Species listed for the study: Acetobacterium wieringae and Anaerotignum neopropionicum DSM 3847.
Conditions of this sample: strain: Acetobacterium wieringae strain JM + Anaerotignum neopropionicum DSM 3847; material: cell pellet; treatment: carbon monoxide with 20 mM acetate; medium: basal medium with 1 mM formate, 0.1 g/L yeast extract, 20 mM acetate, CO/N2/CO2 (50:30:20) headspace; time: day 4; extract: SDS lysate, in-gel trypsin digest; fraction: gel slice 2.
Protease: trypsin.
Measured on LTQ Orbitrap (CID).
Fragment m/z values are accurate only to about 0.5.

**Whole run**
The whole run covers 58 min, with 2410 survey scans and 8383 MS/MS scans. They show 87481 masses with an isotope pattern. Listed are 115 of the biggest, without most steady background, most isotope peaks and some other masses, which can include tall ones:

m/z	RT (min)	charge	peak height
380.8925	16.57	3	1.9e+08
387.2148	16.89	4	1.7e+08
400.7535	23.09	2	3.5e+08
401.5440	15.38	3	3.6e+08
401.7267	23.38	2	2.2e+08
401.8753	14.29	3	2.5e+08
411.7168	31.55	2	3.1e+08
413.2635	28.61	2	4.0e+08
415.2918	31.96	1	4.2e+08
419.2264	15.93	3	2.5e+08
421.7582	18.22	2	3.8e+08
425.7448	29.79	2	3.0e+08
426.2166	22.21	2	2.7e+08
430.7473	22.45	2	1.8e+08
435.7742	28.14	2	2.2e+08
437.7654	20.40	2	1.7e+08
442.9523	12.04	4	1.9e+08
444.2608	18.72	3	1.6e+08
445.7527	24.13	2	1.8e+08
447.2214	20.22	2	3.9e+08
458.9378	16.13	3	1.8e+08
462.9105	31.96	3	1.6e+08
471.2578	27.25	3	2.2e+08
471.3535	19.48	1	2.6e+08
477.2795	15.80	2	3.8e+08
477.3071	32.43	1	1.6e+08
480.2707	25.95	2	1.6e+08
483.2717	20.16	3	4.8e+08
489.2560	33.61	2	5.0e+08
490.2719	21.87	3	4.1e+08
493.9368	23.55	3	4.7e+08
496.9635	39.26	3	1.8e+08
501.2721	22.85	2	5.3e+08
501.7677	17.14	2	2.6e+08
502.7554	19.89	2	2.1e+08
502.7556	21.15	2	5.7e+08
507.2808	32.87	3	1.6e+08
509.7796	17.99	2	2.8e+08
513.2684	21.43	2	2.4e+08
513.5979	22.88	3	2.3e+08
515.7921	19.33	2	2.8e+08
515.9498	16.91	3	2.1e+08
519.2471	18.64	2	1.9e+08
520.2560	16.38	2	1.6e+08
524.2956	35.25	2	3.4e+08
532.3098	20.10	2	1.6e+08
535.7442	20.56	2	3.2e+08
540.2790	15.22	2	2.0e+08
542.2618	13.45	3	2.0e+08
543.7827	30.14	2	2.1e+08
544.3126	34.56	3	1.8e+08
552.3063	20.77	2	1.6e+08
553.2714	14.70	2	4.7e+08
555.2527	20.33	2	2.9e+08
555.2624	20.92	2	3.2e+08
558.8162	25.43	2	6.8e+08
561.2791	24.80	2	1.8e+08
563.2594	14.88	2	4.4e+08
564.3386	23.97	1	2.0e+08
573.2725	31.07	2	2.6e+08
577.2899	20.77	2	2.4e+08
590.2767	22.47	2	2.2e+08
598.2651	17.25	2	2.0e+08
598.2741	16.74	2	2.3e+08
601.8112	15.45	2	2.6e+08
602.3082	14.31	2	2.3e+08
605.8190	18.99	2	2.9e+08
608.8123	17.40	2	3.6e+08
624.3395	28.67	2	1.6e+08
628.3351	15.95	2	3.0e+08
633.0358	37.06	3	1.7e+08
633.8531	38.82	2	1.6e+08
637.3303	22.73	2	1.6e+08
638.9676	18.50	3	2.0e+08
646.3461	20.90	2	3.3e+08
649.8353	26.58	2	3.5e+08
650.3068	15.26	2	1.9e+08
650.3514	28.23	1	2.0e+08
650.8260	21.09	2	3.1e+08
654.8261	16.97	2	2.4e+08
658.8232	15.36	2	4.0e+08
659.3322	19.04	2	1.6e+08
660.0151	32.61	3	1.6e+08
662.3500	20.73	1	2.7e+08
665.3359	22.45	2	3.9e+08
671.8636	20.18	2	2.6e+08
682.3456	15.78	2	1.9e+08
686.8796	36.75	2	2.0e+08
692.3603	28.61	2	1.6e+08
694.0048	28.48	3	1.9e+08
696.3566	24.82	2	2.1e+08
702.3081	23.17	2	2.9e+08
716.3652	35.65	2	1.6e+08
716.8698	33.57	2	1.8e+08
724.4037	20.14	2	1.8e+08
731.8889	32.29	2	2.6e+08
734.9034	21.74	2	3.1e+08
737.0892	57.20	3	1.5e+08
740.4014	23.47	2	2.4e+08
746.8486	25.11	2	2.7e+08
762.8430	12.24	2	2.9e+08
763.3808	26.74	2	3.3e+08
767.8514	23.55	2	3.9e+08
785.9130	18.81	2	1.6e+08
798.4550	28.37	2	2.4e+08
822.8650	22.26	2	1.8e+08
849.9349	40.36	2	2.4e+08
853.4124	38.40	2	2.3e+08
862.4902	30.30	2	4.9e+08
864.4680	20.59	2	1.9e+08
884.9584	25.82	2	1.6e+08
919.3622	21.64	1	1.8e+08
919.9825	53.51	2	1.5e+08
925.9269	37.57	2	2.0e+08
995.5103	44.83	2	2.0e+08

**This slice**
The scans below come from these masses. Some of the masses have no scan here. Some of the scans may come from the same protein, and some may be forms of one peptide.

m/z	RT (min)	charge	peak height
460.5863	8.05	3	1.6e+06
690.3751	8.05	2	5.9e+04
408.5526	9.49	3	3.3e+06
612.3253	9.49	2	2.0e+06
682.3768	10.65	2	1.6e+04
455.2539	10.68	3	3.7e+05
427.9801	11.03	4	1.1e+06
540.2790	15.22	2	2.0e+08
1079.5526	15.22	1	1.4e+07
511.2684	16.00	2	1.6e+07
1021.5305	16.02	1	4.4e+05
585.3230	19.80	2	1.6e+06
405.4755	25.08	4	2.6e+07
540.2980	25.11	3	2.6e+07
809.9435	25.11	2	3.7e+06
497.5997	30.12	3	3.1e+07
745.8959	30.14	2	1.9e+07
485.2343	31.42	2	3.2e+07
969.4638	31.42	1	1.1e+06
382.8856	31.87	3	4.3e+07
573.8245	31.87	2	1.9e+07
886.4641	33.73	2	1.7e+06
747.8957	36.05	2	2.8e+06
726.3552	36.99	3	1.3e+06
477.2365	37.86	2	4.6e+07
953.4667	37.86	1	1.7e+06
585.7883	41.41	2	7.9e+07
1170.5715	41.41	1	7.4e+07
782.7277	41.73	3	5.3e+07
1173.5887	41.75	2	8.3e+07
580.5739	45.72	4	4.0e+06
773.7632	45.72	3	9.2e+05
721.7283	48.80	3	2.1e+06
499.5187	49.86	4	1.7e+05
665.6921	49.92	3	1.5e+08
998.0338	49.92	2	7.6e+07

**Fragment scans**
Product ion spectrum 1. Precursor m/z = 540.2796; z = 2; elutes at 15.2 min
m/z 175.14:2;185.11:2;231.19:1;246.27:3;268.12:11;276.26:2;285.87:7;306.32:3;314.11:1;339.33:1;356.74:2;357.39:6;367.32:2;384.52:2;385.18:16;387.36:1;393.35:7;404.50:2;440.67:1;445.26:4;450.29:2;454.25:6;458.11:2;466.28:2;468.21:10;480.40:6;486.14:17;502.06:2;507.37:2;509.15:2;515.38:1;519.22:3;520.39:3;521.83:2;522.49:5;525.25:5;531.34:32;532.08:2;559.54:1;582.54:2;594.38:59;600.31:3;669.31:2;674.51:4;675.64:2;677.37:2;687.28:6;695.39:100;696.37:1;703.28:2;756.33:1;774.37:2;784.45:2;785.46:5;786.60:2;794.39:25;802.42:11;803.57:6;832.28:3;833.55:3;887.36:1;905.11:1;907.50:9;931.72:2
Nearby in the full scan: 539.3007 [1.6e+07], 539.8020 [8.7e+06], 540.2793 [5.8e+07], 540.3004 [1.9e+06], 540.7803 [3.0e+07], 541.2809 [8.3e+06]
ID: ATLVTGGSSMR [99%]
Source protein: Iron-containing alcohol dehydrogenase (FXB42_01820, A0A5D0WWM4)
Fragment annotation: 268.12 (b_3-H2O+), 306.32 (y_2+), 357.39 (a_4+), 385.18 (b_4+), 393.35 (y_3+), 454.25 (y_9++), 468.21 (b_5-H2O+), 480.40 (y_4+), 486.14 (b_5+), 519.22 (y_5-H2O+), 525.25 (b_6-H2O+), 531.34 (precursor-H2O++), 594.38 (y_6+), 600.31 (b_7+), 669.31 (b_8-H2O+), 687.28 (b_8+), 695.39 (y_7+), 696.37 (y_7+ iso1), 774.37 (b_9+), 794.39 (y_8+), 907.50 (y_9+)

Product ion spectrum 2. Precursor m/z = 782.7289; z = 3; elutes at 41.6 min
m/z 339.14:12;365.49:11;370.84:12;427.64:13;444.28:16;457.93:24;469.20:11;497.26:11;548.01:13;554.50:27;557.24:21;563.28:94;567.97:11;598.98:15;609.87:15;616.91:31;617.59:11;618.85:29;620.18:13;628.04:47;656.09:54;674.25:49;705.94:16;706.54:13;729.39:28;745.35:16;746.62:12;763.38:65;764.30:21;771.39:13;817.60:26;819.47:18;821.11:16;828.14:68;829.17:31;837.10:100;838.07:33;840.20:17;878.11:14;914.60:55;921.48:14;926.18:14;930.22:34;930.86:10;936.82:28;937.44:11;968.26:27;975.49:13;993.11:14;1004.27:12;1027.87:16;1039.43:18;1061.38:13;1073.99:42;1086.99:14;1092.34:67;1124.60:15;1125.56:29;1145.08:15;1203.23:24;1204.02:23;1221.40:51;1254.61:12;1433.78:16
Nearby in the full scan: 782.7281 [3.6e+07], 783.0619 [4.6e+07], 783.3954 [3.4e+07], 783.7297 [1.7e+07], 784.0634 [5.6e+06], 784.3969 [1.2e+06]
ID: AGMEVSVFDGVEPNPSIETVIR [99%]
Source protein: Iron-containing alcohol dehydrogenase (FXB42_01820, A0A5D0WWM4)
Fragment annotation: 457.93 (y_8++), 557.24 (b_6-H2O+), 563.28 (y_10++), 628.04 (y_11++), 674.25 (b_7+), 705.94 (y_13++), 763.38 (y_14++), 817.60 (y_7+), 837.10 (y_15++), 914.60 (y_8+), 930.22 (y_17++ or b_18++), 1086.99 (b_21++), 1092.34 (b_11+), 1125.56 (y_10+), 1221.40 (b_12+), 1254.61 (y_11+)

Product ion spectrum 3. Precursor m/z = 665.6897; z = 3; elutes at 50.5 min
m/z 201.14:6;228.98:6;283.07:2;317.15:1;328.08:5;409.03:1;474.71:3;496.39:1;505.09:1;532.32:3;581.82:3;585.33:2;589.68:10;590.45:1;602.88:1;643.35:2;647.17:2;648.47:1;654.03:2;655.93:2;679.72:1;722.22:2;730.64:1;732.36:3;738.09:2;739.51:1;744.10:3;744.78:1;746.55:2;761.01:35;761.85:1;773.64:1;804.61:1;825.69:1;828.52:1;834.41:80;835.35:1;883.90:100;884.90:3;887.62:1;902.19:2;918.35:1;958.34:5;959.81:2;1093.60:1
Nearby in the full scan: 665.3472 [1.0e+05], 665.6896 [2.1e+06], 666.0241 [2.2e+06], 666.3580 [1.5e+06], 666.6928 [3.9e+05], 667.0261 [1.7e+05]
ID: DIVFGEGALSYLAGLEGKR [90%]
Source protein: Iron-containing alcohol dehydrogenase (FXB42_01820, A0A5D0WWM4)
Fragment annotation: 201.14 (a_2+), 228.98 (b_2+), 328.08 (b_3+), 532.32 (b_5+), 589.68 (y_17+++), 732.36 (y_14++), 761.01 (y_15++), 834.41 (y_16++), 883.90 (y_17++)

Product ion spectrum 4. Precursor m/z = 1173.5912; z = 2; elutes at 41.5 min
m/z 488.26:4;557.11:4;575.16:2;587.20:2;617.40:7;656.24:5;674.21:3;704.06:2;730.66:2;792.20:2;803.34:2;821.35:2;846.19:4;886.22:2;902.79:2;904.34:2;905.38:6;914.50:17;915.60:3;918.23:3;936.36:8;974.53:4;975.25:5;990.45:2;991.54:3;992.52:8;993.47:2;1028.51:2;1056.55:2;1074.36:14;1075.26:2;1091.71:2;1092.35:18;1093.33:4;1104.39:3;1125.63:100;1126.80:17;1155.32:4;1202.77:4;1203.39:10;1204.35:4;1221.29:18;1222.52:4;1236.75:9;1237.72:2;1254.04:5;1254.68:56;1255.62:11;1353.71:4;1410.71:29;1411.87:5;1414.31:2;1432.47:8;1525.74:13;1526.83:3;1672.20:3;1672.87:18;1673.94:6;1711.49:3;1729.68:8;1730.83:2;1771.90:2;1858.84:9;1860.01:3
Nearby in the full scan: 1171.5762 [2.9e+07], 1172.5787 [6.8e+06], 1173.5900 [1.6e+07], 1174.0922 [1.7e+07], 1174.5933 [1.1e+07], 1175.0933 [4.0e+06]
Same neutral mass as scan 2, in a different charge state and at about the same time. Recurring here: scan 2's b_7+, b_11+, b_12+, y_8+, y_10+ and y_11+.
ID: AGMEVSVFDGVEPNPSIETVIR [99%]
Source protein: Iron-containing alcohol dehydrogenase (FXB42_01820, A0A5D0WWM4)
Fragment annotation: 557.11 (b_6-H2O+), 575.16 (b_6+), 617.40 (y_5+), 656.24 (b_7-H2O+), 674.21 (b_7+), 803.34 (b_8-H2O+), 821.35 (b_8+), 914.50 (y_8+), 915.60 (y_8+ iso1), 918.23 (b_9-H2O+), 936.36 (b_9+), 975.25 (b_10-H2O+), 1028.51 (y_9+), 1074.36 (b_11-H2O+), 1075.26 (b_11-H2O+ iso1), 1092.35 (b_11+), 1093.33 (b_11+ iso1), 1125.63 (y_10+), 1126.80 (y_10+ iso1), 1203.39 (b_12-H2O+), 1204.35 (b_12-H2O+ iso1), 1221.29 (b_12+), 1236.75 (y_11-H2O+), 1254.68 (y_11+), 1255.62 (y_11+ iso1), 1353.71 (y_12+), 1410.71 (y_13+), 1411.87 (y_13+ iso1), 1432.47 (b_14+), 1525.74 (y_14+), 1526.83 (y_14+ iso1), 1672.87 (y_15+), 1673.94 (y_15+ iso1), 1729.68 (b_17+), 1730.83 (b_17+ iso1), 1771.90 (y_16+), 1858.84 (b_18+ or y_17+)

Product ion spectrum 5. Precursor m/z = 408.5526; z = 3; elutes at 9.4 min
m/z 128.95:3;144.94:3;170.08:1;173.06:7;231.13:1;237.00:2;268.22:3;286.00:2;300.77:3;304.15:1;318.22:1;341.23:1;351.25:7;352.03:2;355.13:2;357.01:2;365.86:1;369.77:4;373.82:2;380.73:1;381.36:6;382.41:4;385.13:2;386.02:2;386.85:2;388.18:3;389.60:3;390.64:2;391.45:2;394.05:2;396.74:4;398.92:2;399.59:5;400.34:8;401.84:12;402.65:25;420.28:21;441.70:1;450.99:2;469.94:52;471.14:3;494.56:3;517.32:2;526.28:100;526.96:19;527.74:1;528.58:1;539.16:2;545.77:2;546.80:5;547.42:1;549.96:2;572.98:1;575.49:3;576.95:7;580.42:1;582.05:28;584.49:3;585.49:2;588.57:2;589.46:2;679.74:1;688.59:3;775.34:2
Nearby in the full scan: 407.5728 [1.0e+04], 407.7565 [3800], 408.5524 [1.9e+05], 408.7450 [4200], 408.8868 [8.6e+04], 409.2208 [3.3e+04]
ID: ATLVTGGSSM[+15.9949]RK [99%]
Source protein: Iron-containing alcohol dehydrogenase (FXB42_01820, A0A5D0WWM4)
Fragment annotation: 173.06 (b_2+), 268.22 (b_3-H2O+), 300.77 (b_7++), 369.77 (y_7++), 402.65 (precursor-H2O+++), 420.28 (y_8++), 469.94 (y_9++), 526.28 (y_10++), 576.95 (y_11++)

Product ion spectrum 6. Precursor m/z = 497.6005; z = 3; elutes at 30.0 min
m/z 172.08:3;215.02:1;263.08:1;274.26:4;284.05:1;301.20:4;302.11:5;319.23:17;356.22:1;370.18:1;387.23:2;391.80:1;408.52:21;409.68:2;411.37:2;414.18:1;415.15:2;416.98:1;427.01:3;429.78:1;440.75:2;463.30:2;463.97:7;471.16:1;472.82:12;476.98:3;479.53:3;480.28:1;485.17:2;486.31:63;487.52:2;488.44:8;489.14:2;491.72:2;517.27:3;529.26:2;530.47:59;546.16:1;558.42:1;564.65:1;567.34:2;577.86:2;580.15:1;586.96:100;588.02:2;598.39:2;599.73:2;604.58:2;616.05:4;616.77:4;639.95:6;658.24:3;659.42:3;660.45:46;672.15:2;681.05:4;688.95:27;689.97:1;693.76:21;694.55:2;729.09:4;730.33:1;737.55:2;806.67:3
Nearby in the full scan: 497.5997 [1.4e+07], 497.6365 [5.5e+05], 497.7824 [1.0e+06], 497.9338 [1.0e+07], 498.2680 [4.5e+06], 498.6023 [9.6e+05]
ID: NGFLDEAKVQLEK [99%]
Source protein: Iron-containing alcohol dehydrogenase (FXB42_01820, A0A5D0WWM4)
Fragment annotation: 172.08 (b_2+), 301.20 (b_3-H2O+), 302.11 (b_3-NH3+), 319.23 (b_3+), 408.52 (y_7++), 415.15 (b_4-NH3+), 472.82 (y_8++), 517.27 (y_4+), 530.47 (y_9++), 586.96 (y_10++), 660.45 (y_11++), 688.95 (y_12++)

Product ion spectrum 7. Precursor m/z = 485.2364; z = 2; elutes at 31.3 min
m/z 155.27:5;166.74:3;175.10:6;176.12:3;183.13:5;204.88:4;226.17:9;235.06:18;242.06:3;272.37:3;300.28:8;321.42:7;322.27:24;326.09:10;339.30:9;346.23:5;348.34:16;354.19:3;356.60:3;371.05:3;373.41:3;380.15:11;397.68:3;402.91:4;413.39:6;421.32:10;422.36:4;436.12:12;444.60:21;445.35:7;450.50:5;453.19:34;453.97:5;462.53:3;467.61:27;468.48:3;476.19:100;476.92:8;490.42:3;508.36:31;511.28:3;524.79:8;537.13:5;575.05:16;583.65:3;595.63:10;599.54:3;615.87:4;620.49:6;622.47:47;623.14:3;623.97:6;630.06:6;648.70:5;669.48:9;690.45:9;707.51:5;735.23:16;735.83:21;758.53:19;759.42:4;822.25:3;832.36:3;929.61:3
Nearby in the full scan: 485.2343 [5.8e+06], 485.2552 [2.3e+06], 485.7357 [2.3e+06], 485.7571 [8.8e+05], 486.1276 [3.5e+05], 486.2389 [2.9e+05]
ID: M[+15.9949]SLNWFR [99%]
Source protein: Iron-containing alcohol dehydrogenase (FXB42_01820, A0A5D0WWM4)
Fragment annotation: 175.10 (y_1+), 235.06 (b_2+), 322.27 (y_2+), 348.34 (b_3+), 445.35 (b_4-NH3+), 476.19 (precursor-H2O++), 490.42 (y_3-H2O+), 508.36 (y_3+), 622.47 (y_4+), 735.23 (y_5+)

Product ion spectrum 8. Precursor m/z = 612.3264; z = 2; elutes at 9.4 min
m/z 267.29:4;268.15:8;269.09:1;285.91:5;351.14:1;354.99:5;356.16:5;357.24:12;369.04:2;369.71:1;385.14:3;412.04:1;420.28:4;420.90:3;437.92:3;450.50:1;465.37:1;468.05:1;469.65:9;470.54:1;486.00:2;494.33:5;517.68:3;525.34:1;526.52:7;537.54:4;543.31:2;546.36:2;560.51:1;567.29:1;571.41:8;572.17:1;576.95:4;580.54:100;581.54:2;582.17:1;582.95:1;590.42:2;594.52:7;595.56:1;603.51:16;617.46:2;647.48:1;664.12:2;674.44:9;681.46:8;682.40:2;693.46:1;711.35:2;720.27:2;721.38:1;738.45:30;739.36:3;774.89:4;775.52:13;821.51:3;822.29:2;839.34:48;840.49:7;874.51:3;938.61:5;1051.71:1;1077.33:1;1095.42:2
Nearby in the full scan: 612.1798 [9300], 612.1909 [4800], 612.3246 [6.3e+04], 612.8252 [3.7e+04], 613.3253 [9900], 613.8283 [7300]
Compared with scan 1, this peptide measures about 144.09 Da heavier. Shifted by that mass: that scan's y_3+ to 537.54 (y_4+ here), y_6+ to 738.45 (y_7+ here), y_7+ to 839.34 (y_8+ here), y_8+ to 938.61 (y_9+ here).
ID: ATLVTGGSSM[+15.9949]RK [99%]
Source protein: Iron-containing alcohol dehydrogenase (FXB42_01820, A0A5D0WWM4)
Fragment annotation: 268.15 (b_3-H2O+), 357.24 (a_4+), 420.28 (y_8++), 537.54 (y_4+), 576.95 (y_11++), 603.51 (precursor-H2O++), 681.46 (y_6+), 682.40 (y_6+ iso1), 738.45 (y_7+), 739.36 (y_7+ iso1), 821.51 (y_8-H2O+), 839.34 (y_8+), 840.49 (y_8+ iso1), 938.61 (y_9+)

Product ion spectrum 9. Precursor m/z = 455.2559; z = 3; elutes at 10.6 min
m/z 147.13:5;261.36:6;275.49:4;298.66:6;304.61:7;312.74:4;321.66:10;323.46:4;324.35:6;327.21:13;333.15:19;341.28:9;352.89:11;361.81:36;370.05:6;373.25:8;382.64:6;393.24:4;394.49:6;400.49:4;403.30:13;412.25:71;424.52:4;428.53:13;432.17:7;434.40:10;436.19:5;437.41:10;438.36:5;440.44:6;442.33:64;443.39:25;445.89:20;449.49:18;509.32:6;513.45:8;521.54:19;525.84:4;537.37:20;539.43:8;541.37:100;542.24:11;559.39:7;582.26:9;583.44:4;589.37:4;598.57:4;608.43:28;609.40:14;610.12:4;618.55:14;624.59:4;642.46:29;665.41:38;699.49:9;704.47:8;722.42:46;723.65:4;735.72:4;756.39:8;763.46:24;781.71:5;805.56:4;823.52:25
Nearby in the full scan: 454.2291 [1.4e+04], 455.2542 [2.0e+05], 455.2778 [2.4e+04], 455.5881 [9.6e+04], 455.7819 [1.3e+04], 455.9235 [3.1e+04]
ID: RATLVTGGSSMRK [99%]
Source protein: Iron-containing alcohol dehydrogenase (FXB42_01820, A0A5D0WWM4)
Fragment annotation: 147.13 (y_1+), 261.36 (y_4++), 321.66 (b_6++), 333.15 (y_6++), 341.28 (b_7-H2O++), 352.89 (y_7-H2O++), 361.81 (y_7++), 403.30 (y_8-H2O++ or y_12+++), 412.25 (y_8++), 434.40 (y_3+), 442.33 (b_4+), 443.39 (b_4+ iso1), 449.49 (precursor-H2O+++), 513.45 (a_5+), 541.37 (b_5+), 542.24 (b_5+ iso1), 608.43 (y_5+), 642.46 (b_6+), 665.41 (y_6+), 699.49 (b_7+), 722.42 (y_7+), 756.39 (b_8+), 823.52 (y_8+)

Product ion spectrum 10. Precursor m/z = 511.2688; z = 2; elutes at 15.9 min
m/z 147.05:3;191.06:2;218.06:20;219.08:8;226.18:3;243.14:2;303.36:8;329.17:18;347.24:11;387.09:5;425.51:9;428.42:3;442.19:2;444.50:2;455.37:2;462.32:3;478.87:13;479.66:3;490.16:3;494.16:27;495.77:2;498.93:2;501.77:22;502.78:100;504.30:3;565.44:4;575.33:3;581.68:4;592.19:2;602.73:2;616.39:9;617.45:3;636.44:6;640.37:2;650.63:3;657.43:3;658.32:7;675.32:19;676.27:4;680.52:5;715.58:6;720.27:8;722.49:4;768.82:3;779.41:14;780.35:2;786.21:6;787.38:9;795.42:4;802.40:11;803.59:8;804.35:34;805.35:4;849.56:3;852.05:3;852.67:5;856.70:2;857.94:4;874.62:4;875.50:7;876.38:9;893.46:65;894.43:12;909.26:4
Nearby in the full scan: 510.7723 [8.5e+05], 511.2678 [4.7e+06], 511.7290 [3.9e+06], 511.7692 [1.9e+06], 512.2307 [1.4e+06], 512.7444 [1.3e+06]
ID: KNGFLDEAK [99%]
Source protein: Iron-containing alcohol dehydrogenase (FXB42_01820, A0A5D0WWM4)
Fragment annotation: 147.05 (y_1+), 218.06 (y_2+), 226.18 (b_2-NH3+), 243.14 (b_2+), 329.17 (y_3-H2O+), 347.24 (y_3+), 462.32 (y_4+), 575.33 (y_5+), 657.43 (b_6-H2O+), 658.32 (b_6-NH3+), 675.32 (b_6+), 676.27 (b_6+ iso1), 722.49 (y_6+), 779.41 (y_7+), 780.35 (y_7+ iso1), 787.38 (b_7-NH3+), 804.35 (b_7+), 805.35 (b_7+ iso1), 876.38 (y_8-NH3+), 893.46 (y_8+), 894.43 (y_8+ iso1)

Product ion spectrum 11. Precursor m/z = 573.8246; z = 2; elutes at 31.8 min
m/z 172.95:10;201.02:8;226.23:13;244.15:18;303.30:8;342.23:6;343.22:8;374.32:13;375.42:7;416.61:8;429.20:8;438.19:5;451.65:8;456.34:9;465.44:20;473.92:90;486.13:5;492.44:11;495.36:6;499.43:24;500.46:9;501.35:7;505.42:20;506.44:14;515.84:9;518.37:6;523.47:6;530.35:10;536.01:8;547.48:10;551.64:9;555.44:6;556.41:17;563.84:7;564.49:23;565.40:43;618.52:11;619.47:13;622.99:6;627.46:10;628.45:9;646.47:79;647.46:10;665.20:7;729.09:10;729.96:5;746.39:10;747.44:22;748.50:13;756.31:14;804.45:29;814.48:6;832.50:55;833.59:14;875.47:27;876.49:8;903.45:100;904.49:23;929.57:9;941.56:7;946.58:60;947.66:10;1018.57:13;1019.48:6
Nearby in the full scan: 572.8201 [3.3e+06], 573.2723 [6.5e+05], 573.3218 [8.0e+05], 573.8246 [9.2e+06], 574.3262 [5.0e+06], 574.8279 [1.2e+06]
ID: SLNWFRVPK [99%]
Source protein: Iron-containing alcohol dehydrogenase (FXB42_01820, A0A5D0WWM4)
Fragment annotation: 201.02 (b_2+), 226.23 (y_2-H2O+), 244.15 (y_2+), 343.22 (y_3+), 473.92 (y_7++), 499.43 (y_4+), 500.46 (y_4+ iso1), 530.35 (y_8++), 646.47 (y_5+), 647.46 (y_5+ iso1), 804.45 (b_6+), 814.48 (y_6-H2O+), 832.50 (y_6+), 833.59 (y_6+ iso1), 903.45 (b_7+), 904.49 (b_7+ iso1), 929.57 (y_7-NH3+), 946.58 (y_7+), 947.66 (y_7+ iso1)

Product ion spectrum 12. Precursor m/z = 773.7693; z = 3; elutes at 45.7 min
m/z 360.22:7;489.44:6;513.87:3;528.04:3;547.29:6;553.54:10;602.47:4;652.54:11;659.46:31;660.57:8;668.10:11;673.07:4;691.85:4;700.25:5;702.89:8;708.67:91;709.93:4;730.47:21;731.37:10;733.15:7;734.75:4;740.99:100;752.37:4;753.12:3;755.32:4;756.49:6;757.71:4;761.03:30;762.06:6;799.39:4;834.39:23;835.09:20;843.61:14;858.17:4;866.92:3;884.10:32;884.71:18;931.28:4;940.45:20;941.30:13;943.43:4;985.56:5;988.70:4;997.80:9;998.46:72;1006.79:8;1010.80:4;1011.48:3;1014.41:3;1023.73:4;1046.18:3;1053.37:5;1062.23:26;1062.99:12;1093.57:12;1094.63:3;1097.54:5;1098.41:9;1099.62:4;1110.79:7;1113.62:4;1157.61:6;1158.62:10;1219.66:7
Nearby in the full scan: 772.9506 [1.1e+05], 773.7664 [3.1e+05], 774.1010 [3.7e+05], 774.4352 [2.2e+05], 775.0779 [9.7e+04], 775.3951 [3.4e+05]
Relative to scan 3, this peptide measures about 324.24 Da heavier. Shared peaks include that scan's y_15++, y_16++ and y_17++. Shifted by that mass: scan 3's b_2+ to 553.54 (b_5+ here), b_3+ to 652.54 (b_6+ here).
ID: VPKDIVFGEGALSYLAGLEGKR [90%]
Source protein: Iron-containing alcohol dehydrogenase (FXB42_01820, A0A5D0WWM4)
Fragment annotation: 489.44 (y_4+), 553.54 (b_5+), 602.47 (y_5+), 652.54 (b_6+), 659.46 (y_6+), 660.57 (y_6+ iso1), 668.10 (y_13++), 708.67 (y_20+++), 730.47 (y_7+), 731.37 (y_7+ iso1), 740.99 (y_21+++), 761.03 (y_15++), 834.39 (y_16++), 843.61 (y_8+), 884.10 (y_17++), 940.45 (y_18++), 985.56 (b_9+), 988.70 (y_9-H2O+), 998.46 (y_19++), 1006.79 (y_9+), 1062.23 (y_20++), 1093.57 (y_10+), 1094.63 (y_10+ iso1), 1110.79 (y_21++), 1113.62 (b_11+)

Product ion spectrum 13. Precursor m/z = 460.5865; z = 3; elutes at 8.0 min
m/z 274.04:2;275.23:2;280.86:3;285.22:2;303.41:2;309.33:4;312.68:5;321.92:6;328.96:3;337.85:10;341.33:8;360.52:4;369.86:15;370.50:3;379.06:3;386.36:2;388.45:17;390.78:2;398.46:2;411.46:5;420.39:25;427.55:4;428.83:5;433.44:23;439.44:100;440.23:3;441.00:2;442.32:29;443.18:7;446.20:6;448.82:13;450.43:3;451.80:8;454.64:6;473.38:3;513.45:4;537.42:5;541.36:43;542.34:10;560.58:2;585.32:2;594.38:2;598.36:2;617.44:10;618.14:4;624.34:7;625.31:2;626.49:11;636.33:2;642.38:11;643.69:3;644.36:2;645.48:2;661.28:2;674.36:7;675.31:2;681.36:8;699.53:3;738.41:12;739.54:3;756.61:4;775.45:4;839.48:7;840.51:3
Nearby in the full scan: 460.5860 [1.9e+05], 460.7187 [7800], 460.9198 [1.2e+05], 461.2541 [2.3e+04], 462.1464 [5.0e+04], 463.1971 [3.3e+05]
Compared with scan 9, this peptide measures about 15.99 Da heavier. Shared peaks include scan 9's b_4+, b_5+, b_6+, b_7+ and b_8+. Moved by the same mass, divided by the ion's charge: scan 9's y_5+ to 624.34, y_6+ to 681.36, y_7+ to 738.41, y_8+ to 839.48, y_8++ to 420.39.
ID: RATLVTGGSSM[+15.9949]RK [99%]
Source protein: Iron-containing alcohol dehydrogenase (FXB42_01820, A0A5D0WWM4)
Fragment annotation: 285.22 (y_2-H2O+), 341.33 (y_6++ or b_7-H2O++), 369.86 (y_7++ or b_8-H2O++), 420.39 (y_8++), 442.32 (b_4+), 443.18 (b_4+ iso1), 541.36 (b_5+), 542.34 (b_5+ iso1), 617.44 (b_12++), 624.34 (y_5+), 625.31 (y_5+ iso1), 642.38 (b_6+), 681.36 (y_6+), 699.53 (b_7+), 738.41 (y_7+), 739.54 (y_7+ iso1), 756.61 (b_8+), 839.48 (y_8+), 840.51 (y_8+ iso1)

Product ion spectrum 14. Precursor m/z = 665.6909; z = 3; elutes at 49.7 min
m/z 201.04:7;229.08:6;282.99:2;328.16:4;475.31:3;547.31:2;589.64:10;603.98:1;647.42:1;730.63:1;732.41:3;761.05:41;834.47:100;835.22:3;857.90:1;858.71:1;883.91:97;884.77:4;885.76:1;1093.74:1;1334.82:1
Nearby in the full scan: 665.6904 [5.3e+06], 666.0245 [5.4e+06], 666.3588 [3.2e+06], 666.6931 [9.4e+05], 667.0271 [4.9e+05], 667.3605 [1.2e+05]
The same precursor as scan 3. Shared peaks include that scan's b_2+, b_3+, y_14++, y_15++, y_16++, y_17++ and y_17+++.
ID: DIVFGEGALSYLAGLEGKR [90%]
Source protein: Iron-containing alcohol dehydrogenase (FXB42_01820, A0A5D0WWM4)
Fragment annotation: 201.04 (a_2+), 229.08 (b_2+), 328.16 (b_3+), 475.31 (b_4+), 589.64 (y_17+++), 732.41 (y_14++), 761.05 (y_15++), 834.47 (y_16++), 883.91 (y_17++), 1093.74 (y_10+), 1334.82 (y_13+)

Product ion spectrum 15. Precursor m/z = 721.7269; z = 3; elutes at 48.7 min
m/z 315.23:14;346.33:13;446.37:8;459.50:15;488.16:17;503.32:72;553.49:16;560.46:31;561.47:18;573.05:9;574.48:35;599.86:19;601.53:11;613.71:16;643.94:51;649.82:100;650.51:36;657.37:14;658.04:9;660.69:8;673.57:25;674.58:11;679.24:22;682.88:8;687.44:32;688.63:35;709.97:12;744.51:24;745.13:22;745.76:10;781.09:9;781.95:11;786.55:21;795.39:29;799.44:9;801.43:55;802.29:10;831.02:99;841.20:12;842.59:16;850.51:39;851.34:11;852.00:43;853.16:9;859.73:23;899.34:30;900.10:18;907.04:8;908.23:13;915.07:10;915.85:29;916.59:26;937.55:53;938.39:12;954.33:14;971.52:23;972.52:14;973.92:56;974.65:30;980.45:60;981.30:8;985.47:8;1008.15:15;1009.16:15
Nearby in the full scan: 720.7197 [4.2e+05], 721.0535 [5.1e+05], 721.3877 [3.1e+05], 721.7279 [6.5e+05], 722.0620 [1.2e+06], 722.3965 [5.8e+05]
Against scan 12, this peptide measures about 156.13 Da lighter. Recurring here: that scan's b_9+. Moved by the same mass: that scan's y_5+ to 446.37 (y_4+ here), y_6+ to 503.32 (y_5+ here), y_7+ to 574.48 (y_6+ here), y_8+ to 687.44 (y_7+ here), y_9+ to 850.51 (y_8+ here).
ID: VPKDIVFGEGALSYLAGLEGK [99%]
Source protein: Iron-containing alcohol dehydrogenase (FXB42_01820, A0A5D0WWM4)
Fragment annotation: 315.23 (y_3-H2O+), 446.37 (y_4+), 503.32 (y_5+), 574.48 (y_6+), 657.37 (b_13++), 682.88 (y_14++), 687.44 (y_7+), 795.39 (b_15++), 799.44 (b_7+), 831.02 (b_16++), 850.51 (y_8+), 851.34 (y_8+ iso1), 859.73 (b_17++), 937.55 (y_9+), 938.39 (y_9+ iso1), 980.45 (b_19++), 985.47 (b_9+)

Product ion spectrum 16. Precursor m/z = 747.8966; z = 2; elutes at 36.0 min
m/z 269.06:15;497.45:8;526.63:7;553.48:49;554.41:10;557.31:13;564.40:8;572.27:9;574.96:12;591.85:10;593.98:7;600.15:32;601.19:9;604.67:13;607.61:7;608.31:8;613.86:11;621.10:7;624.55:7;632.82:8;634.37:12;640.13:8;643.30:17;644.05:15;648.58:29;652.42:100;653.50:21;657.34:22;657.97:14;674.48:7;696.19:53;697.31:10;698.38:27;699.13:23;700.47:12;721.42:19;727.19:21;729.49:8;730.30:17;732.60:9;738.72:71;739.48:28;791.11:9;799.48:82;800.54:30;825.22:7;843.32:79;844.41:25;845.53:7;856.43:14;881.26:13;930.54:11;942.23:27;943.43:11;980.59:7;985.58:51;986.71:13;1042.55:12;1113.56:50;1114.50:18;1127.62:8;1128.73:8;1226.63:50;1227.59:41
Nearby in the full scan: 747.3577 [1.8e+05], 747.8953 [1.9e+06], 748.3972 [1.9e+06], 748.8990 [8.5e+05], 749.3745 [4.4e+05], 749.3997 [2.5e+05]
Relative to scan 15, this peptide measures about 668.38 Da lighter. Recurring here: that scan's b_7+ and b_9+. Moved by the same mass: that scan's y_9+ to 269.06 (y_2+ here).
ID: VPKDIVFGEGALSY [99%]
Source protein: Iron-containing alcohol dehydrogenase (FXB42_01820, A0A5D0WWM4)
Fragment annotation: 269.06 (y_2+), 553.48 (b_5+), 554.41 (b_5+ iso1), 621.10 (y_6-H2O+), 624.55 (a_6+), 634.37 (b_6-H2O+), 652.42 (b_6+), 653.50 (b_6+ iso1), 696.19 (y_7+), 697.31 (y_7+ iso1), 698.38 (y_13++), 738.72 (precursor-H2O++), 799.48 (b_7+), 800.54 (b_7+ iso1), 825.22 (y_8-H2O+), 843.32 (y_8+), 844.41 (y_8+ iso1), 856.43 (b_8+), 942.23 (y_9+), 943.43 (y_9+ iso1), 985.58 (b_9+), 986.71 (b_9+ iso1), 1042.55 (b_10+), 1113.56 (b_11+), 1114.50 (b_11+ iso1), 1226.63 (b_12+), 1227.59 (b_12+ iso1)

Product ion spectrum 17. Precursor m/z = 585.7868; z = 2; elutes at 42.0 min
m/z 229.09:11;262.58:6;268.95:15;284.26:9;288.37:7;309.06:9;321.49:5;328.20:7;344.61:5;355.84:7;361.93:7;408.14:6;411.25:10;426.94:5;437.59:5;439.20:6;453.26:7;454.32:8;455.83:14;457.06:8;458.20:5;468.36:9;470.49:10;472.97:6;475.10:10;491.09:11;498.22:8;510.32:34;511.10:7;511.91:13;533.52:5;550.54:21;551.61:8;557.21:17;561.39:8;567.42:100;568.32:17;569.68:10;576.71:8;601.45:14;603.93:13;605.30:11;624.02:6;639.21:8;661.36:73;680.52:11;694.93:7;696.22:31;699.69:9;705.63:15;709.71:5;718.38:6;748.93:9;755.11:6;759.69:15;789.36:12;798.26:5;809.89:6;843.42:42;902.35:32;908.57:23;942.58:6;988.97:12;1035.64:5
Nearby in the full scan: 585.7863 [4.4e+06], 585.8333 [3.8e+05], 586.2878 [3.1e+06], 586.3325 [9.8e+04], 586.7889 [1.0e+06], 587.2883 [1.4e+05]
Against scan 16, this peptide measures about 324.22 Da lighter. Shared peaks include that scan's y_2+, y_7+, y_8+ and y_9+. Shifted by that mass: scan 16's b_5+ to 229.09 (b_2+ here), b_6+ to 328.20 (b_3+ here), b_7+ to 475.10 (b_4+ here), b_9+ to 661.36 (b_6+ here), b_10+ to 718.38 (b_7+ here).
ID: DIVFGEGALSY [99%]
Source protein: Iron-containing alcohol dehydrogenase (FXB42_01820, A0A5D0WWM4)
Fragment annotation: 229.09 (b_2+), 268.95 (y_2+), 328.20 (b_3+), 453.26 (y_4+), 475.10 (b_4+), 510.32 (y_5+), 639.21 (y_6+), 661.36 (b_6+), 696.22 (y_7+), 718.38 (b_7+), 789.36 (b_8+), 843.42 (y_8+), 902.35 (b_9+), 942.58 (y_9+)

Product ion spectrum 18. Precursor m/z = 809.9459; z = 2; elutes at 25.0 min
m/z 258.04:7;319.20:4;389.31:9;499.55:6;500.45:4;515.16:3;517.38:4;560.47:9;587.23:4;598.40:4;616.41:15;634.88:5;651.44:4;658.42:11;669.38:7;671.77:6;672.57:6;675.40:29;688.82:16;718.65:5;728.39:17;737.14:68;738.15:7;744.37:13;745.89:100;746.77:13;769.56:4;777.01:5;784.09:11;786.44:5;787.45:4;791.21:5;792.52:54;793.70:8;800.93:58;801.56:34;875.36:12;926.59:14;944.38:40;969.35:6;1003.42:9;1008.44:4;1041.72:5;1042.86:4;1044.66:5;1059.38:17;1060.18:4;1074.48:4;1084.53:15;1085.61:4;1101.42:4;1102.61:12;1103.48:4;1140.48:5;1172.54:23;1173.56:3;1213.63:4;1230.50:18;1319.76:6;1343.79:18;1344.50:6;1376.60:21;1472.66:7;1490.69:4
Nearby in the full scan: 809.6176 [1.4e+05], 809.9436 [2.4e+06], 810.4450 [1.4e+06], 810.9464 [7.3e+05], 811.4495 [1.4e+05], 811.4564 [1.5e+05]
Relative to scan 10, this peptide measures about 597.35 Da heavier. Shared peaks include that scan's b_6+. Moved by the same mass: that scan's y_1+ to 744.37 (y_6+ here), y_3+ to 944.38 (y_8+ here), y_4+ to 1059.38 (y_9+ here), y_5+ to 1172.54 (y_10+ here), y_6+ to 1319.76 (y_11+ here).
ID: KNGFLDEAKVQLEK [99%]
Source protein: Iron-containing alcohol dehydrogenase (FXB42_01820, A0A5D0WWM4)
Fragment annotation: 258.04 (y_2-H2O+), 389.31 (y_3+), 517.38 (y_4+), 560.47 (b_5+), 598.40 (y_5-H2O+), 616.41 (y_5+), 658.42 (b_6-NH3+), 675.40 (b_6+), 688.82 (y_12++), 737.14 (b_13++ or y_13-H2O++), 744.37 (y_6+), 745.89 (y_13++), 786.44 (b_7-H2O+), 800.93 (precursor-H2O++), 875.36 (b_8+), 926.59 (y_8-H2O+), 944.38 (y_8+), 1003.42 (b_9+), 1059.38 (y_9+), 1074.48 (a_10+), 1084.53 (b_10-H2O+), 1102.61 (b_10+), 1103.48 (b_10+ iso1), 1172.54 (y_10+), 1173.56 (y_10+ iso1), 1213.63 (b_11-NH3+), 1230.50 (b_11+), 1319.76 (y_11+), 1343.79 (b_12+), 1376.60 (y_12+), 1490.69 (y_13+)

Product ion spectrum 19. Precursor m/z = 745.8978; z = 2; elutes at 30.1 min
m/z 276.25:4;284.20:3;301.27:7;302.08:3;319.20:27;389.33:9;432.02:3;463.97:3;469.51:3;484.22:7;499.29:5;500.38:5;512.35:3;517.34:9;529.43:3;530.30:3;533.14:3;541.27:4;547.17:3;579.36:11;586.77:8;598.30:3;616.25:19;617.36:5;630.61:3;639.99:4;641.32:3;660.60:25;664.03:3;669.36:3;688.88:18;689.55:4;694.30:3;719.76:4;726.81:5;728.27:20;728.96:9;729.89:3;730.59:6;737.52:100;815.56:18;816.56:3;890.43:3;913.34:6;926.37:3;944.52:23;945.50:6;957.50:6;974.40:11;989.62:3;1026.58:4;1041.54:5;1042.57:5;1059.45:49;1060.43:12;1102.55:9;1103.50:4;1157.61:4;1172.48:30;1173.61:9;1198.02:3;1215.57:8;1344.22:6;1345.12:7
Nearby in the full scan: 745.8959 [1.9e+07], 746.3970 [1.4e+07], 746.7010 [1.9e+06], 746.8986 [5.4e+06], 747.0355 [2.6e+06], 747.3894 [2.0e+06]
The same neutral mass as scan 6, in a different charge state and at about the same time. The peaks in common include that scan's b_3+, y_4+, y_11++ and y_12++.
ID: NGFLDEAKVQLEK [99%]
Source protein: Iron-containing alcohol dehydrogenase (FXB42_01820, A0A5D0WWM4)
Fragment annotation: 276.25 (y_2+), 301.27 (b_3-H2O+), 319.20 (b_3+), 389.33 (y_3+), 432.02 (b_4+), 499.29 (y_4-H2O+), 517.34 (y_4+), 547.17 (b_5+), 598.30 (y_5-H2O+), 616.25 (y_5+), 617.36 (y_5+ iso1), 660.60 (y_11++), 688.88 (y_12++), 815.56 (y_7+), 816.56 (y_7+ iso1), 944.52 (y_8+), 945.50 (y_8+ iso1), 957.50 (b_9-NH3+), 974.40 (b_9+), 1041.54 (y_9-H2O+), 1042.57 (y_9-NH3+), 1059.45 (y_9+), 1060.43 (y_9+ iso1), 1102.55 (b_10+), 1103.50 (b_10+ iso1), 1172.48 (y_10+), 1173.61 (y_10+ iso1), 1215.57 (b_11+)

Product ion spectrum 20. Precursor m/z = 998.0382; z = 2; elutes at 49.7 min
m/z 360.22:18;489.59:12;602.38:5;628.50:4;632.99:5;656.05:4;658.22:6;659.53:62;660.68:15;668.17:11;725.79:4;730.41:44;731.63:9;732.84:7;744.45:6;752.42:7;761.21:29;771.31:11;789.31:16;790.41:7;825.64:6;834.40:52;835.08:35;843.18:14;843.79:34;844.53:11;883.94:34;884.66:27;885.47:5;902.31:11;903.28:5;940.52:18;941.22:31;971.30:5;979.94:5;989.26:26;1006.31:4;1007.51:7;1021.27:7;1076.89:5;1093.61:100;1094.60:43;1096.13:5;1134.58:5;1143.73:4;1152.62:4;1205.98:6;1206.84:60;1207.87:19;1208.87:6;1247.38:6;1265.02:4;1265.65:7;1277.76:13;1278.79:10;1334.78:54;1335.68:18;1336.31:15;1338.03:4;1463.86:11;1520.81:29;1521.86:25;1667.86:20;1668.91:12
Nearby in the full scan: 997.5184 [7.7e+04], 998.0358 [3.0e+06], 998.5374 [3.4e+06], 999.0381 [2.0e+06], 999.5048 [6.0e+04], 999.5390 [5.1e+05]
Same neutral mass as scan 14, at another charge and at about the same time. The peaks in common include scan 14's y_10+, y_13+, y_16++ and y_17++.
ID: DIVFGEGALSYLAGLEGKR [99%]
Source protein: Iron-containing alcohol dehydrogenase (FXB42_01820, A0A5D0WWM4)
Fragment annotation: 360.22 (y_3+), 602.38 (y_5+), 659.53 (y_6+), 660.68 (y_6+ iso1), 668.17 (y_13++), 730.41 (y_7+), 761.21 (y_15++ or a_8+), 771.31 (b_8-H2O+), 789.31 (b_8+), 790.41 (b_8+ iso1), 834.40 (y_16++), 843.79 (y_8+), 883.94 (y_17++), 902.31 (b_9+), 903.28 (b_9+ iso1), 940.52 (y_18++), 971.30 (b_10-H2O+), 989.26 (precursor-H2O++), 1093.61 (y_10+), 1094.60 (y_10+ iso1), 1134.58 (b_11-H2O+), 1152.62 (b_11+), 1206.84 (y_11+), 1207.87 (y_11+ iso1), 1265.65 (b_12+), 1277.76 (y_12+), 1278.79 (y_12+ iso1), 1334.78 (y_13+), 1335.68 (y_13+ iso1), 1463.86 (y_14+), 1520.81 (y_15+), 1521.86 (y_15+ iso1), 1667.86 (y_16+), 1668.91 (y_16+ iso1)

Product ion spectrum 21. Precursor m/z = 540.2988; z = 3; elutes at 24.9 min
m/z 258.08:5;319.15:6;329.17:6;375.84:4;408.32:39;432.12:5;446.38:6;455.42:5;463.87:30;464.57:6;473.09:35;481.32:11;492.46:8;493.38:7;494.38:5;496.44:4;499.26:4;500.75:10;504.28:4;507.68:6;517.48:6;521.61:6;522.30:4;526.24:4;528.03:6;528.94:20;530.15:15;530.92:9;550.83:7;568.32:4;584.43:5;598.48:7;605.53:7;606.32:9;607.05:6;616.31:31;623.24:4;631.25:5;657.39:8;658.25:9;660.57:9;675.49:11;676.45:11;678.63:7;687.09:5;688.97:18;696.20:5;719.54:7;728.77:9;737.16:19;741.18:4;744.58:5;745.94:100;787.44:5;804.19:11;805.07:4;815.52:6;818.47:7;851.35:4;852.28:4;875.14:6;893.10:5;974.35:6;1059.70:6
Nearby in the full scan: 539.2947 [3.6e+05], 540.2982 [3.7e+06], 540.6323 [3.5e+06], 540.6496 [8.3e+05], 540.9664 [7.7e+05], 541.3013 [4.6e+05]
The same neutral mass as scan 18, at another charge and at about the same time. The peaks in common include scan 18's b_6+, y_5+, y_12++ and y_13++.
ID: KNGFLDEAKVQLEK [99%]
Source protein: Iron-containing alcohol dehydrogenase (FXB42_01820, A0A5D0WWM4)
Fragment annotation: 258.08 (y_2-H2O+), 408.32 (y_7++), 463.87 (y_8-H2O++), 473.09 (y_8++), 499.26 (y_4-H2O+), 616.31 (y_5+), 657.39 (b_6-H2O+), 658.25 (b_6-NH3+), 660.57 (y_11++), 675.49 (b_6+), 688.97 (y_12++), 737.16 (b_13++ or y_13-H2O++), 745.94 (y_13++), 804.19 (b_7+), 805.07 (b_7+ iso1), 815.52 (y_7+)

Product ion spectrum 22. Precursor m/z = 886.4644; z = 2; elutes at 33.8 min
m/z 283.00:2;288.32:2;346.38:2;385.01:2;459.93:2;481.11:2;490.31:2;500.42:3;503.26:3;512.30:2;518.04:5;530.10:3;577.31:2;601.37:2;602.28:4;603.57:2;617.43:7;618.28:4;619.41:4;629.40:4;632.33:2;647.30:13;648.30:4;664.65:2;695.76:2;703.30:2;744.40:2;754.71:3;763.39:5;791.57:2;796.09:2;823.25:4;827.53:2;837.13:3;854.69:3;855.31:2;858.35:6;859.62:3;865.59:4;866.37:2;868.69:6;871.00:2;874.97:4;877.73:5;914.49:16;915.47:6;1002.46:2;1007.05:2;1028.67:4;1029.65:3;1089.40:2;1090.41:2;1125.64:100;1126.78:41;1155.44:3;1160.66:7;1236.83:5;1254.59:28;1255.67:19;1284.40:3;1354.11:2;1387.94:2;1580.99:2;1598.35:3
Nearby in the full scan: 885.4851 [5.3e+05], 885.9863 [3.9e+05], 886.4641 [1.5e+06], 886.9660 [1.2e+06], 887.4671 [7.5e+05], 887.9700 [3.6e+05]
Against scan 2, the neutral mass is about 574.25 Da lighter. Shared peaks include that scan's y_8+, y_10+, y_11+, y_14++ and y_15++. Shifted by that mass: that scan's b_11+ to 518.04 (b_5+ here), b_12+ to 647.30 (b_6+ here).
ID: VFDGVEPNPSIETVIR [99%]
Source protein: Iron-containing alcohol dehydrogenase (FXB42_01820, A0A5D0WWM4)
Fragment annotation: 288.32 (y_2+), 518.04 (b_5+), 617.43 (y_5+), 629.40 (b_6-H2O+), 647.30 (b_6+), 648.30 (b_6+ iso1), 763.39 (y_14++), 837.13 (y_15++), 858.35 (b_8+), 914.49 (y_8+), 915.47 (y_8+ iso1), 1028.67 (y_9+), 1029.65 (y_9+ iso1), 1125.64 (y_10+), 1126.78 (y_10+ iso1), 1155.44 (b_11+), 1254.59 (y_11+), 1255.67 (y_11+ iso1), 1284.40 (b_12+)

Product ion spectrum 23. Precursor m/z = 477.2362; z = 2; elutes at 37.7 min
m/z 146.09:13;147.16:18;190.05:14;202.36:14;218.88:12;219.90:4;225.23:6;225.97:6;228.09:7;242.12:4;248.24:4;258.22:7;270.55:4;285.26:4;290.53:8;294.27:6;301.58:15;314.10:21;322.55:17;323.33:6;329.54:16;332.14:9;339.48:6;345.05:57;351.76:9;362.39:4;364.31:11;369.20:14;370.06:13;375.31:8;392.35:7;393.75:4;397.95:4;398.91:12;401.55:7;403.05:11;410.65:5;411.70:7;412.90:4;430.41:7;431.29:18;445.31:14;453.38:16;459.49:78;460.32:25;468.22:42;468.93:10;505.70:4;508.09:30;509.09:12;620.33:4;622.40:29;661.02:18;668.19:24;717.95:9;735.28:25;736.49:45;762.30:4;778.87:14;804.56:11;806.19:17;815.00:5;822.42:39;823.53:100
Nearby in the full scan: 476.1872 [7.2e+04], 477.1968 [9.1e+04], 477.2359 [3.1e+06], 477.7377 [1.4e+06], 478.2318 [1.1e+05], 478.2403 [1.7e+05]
Compared with scan 7, the neutral mass is about 16.00 Da lighter. Recurring here: scan 7's y_3+, y_4+ and y_5+. Moved by the same mass: scan 7's b_2+ to 218.88, b_3+ to 332.14.
ID: MSLNWFR [99%]
Source protein: Iron-containing alcohol dehydrogenase (FXB42_01820, A0A5D0WWM4)
Fragment annotation: 218.88 (b_2+), 314.10 (b_3-H2O+), 332.14 (b_3+), 411.70 (y_6++), 468.22 (precursor-H2O++), 508.09 (y_3+), 509.09 (y_3+ iso1), 622.40 (y_4+), 735.28 (y_5+), 762.30 (b_6-NH3+), 822.42 (y_6+)

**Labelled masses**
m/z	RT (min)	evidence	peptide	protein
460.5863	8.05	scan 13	RATLVTGGSSM[+15.9949]RK	Iron-containing alcohol dehydrogenase (A0A5D0WWM4)
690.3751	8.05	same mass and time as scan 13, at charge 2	RATLVTGGSSM[+15.9949]RK	Iron-containing alcohol dehydrogenase (A0A5D0WWM4)
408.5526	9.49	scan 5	ATLVTGGSSM[+15.9949]RK	Iron-containing alcohol dehydrogenase (A0A5D0WWM4)
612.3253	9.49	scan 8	ATLVTGGSSM[+15.9949]RK	Iron-containing alcohol dehydrogenase (A0A5D0WWM4)
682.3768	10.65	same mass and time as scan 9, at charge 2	RATLVTGGSSMRK	Iron-containing alcohol dehydrogenase (A0A5D0WWM4)
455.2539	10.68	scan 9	RATLVTGGSSMRK	Iron-containing alcohol dehydrogenase (A0A5D0WWM4)
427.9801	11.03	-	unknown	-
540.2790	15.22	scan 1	ATLVTGGSSMR	Iron-containing alcohol dehydrogenase (A0A5D0WWM4)
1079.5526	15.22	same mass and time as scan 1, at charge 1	ATLVTGGSSMR	Iron-containing alcohol dehydrogenase (A0A5D0WWM4)
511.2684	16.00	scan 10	KNGFLDEAK	Iron-containing alcohol dehydrogenase (A0A5D0WWM4)
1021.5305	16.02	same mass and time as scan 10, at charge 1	KNGFLDEAK	Iron-containing alcohol dehydrogenase (A0A5D0WWM4)
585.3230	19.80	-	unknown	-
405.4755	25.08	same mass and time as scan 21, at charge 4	KNGFLDEAKVQLEK	Iron-containing alcohol dehydrogenase (A0A5D0WWM4)
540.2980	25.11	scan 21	KNGFLDEAKVQLEK	Iron-containing alcohol dehydrogenase (A0A5D0WWM4)
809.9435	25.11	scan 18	KNGFLDEAKVQLEK	Iron-containing alcohol dehydrogenase (A0A5D0WWM4)
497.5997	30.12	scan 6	NGFLDEAKVQLEK	Iron-containing alcohol dehydrogenase (A0A5D0WWM4)
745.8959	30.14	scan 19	NGFLDEAKVQLEK	Iron-containing alcohol dehydrogenase (A0A5D0WWM4)
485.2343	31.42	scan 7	M[+15.9949]SLNWFR	Iron-containing alcohol dehydrogenase (A0A5D0WWM4)
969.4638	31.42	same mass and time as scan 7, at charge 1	M[+15.9949]SLNWFR	Iron-containing alcohol dehydrogenase (A0A5D0WWM4)
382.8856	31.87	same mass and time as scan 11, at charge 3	SLNWFRVPK	Iron-containing alcohol dehydrogenase (A0A5D0WWM4)
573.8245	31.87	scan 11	SLNWFRVPK	Iron-containing alcohol dehydrogenase (A0A5D0WWM4)
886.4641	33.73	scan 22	VFDGVEPNPSIETVIR	Iron-containing alcohol dehydrogenase (A0A5D0WWM4)
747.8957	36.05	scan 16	VPKDIVFGEGALSY	Iron-containing alcohol dehydrogenase (A0A5D0WWM4)
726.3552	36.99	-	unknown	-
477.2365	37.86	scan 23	MSLNWFR	Iron-containing alcohol dehydrogenase (A0A5D0WWM4)
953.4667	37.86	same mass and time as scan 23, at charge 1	MSLNWFR	Iron-containing alcohol dehydrogenase (A0A5D0WWM4)
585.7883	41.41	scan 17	DIVFGEGALSY	Iron-containing alcohol dehydrogenase (A0A5D0WWM4)
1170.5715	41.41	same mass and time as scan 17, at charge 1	DIVFGEGALSY	Iron-containing alcohol dehydrogenase (A0A5D0WWM4)
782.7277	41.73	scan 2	AGMEVSVFDGVEPNPSIETVIR	Iron-containing alcohol dehydrogenase (A0A5D0WWM4)
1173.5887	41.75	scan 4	AGMEVSVFDGVEPNPSIETVIR	Iron-containing alcohol dehydrogenase (A0A5D0WWM4)
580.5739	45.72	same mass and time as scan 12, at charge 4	VPKDIVFGEGALSYLAGLEGKR	Iron-containing alcohol dehydrogenase (A0A5D0WWM4)
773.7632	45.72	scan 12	VPKDIVFGEGALSYLAGLEGKR	Iron-containing alcohol dehydrogenase (A0A5D0WWM4)
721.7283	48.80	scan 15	VPKDIVFGEGALSYLAGLEGK	Iron-containing alcohol dehydrogenase (A0A5D0WWM4)
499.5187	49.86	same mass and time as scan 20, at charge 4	DIVFGEGALSYLAGLEGKR	Iron-containing alcohol dehydrogenase (A0A5D0WWM4)
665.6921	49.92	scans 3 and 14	DIVFGEGALSYLAGLEGKR	Iron-containing alcohol dehydrogenase (A0A5D0WWM4)
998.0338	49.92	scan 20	DIVFGEGALSYLAGLEGKR	Iron-containing alcohol dehydrogenase (A0A5D0WWM4)

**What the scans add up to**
- Scans 1, 2, 3, 4, 5, 6, 7, 8, 9, 10, 11, 12, 13, 14, 15, 16, 17, 18, 19, 20, 21, 22 and 23: 15 peptides of Iron-containing alcohol dehydrogenase (FXB42_01820, A0A5D0WWM4). These scans cover residues 1-76 of its 385 residues.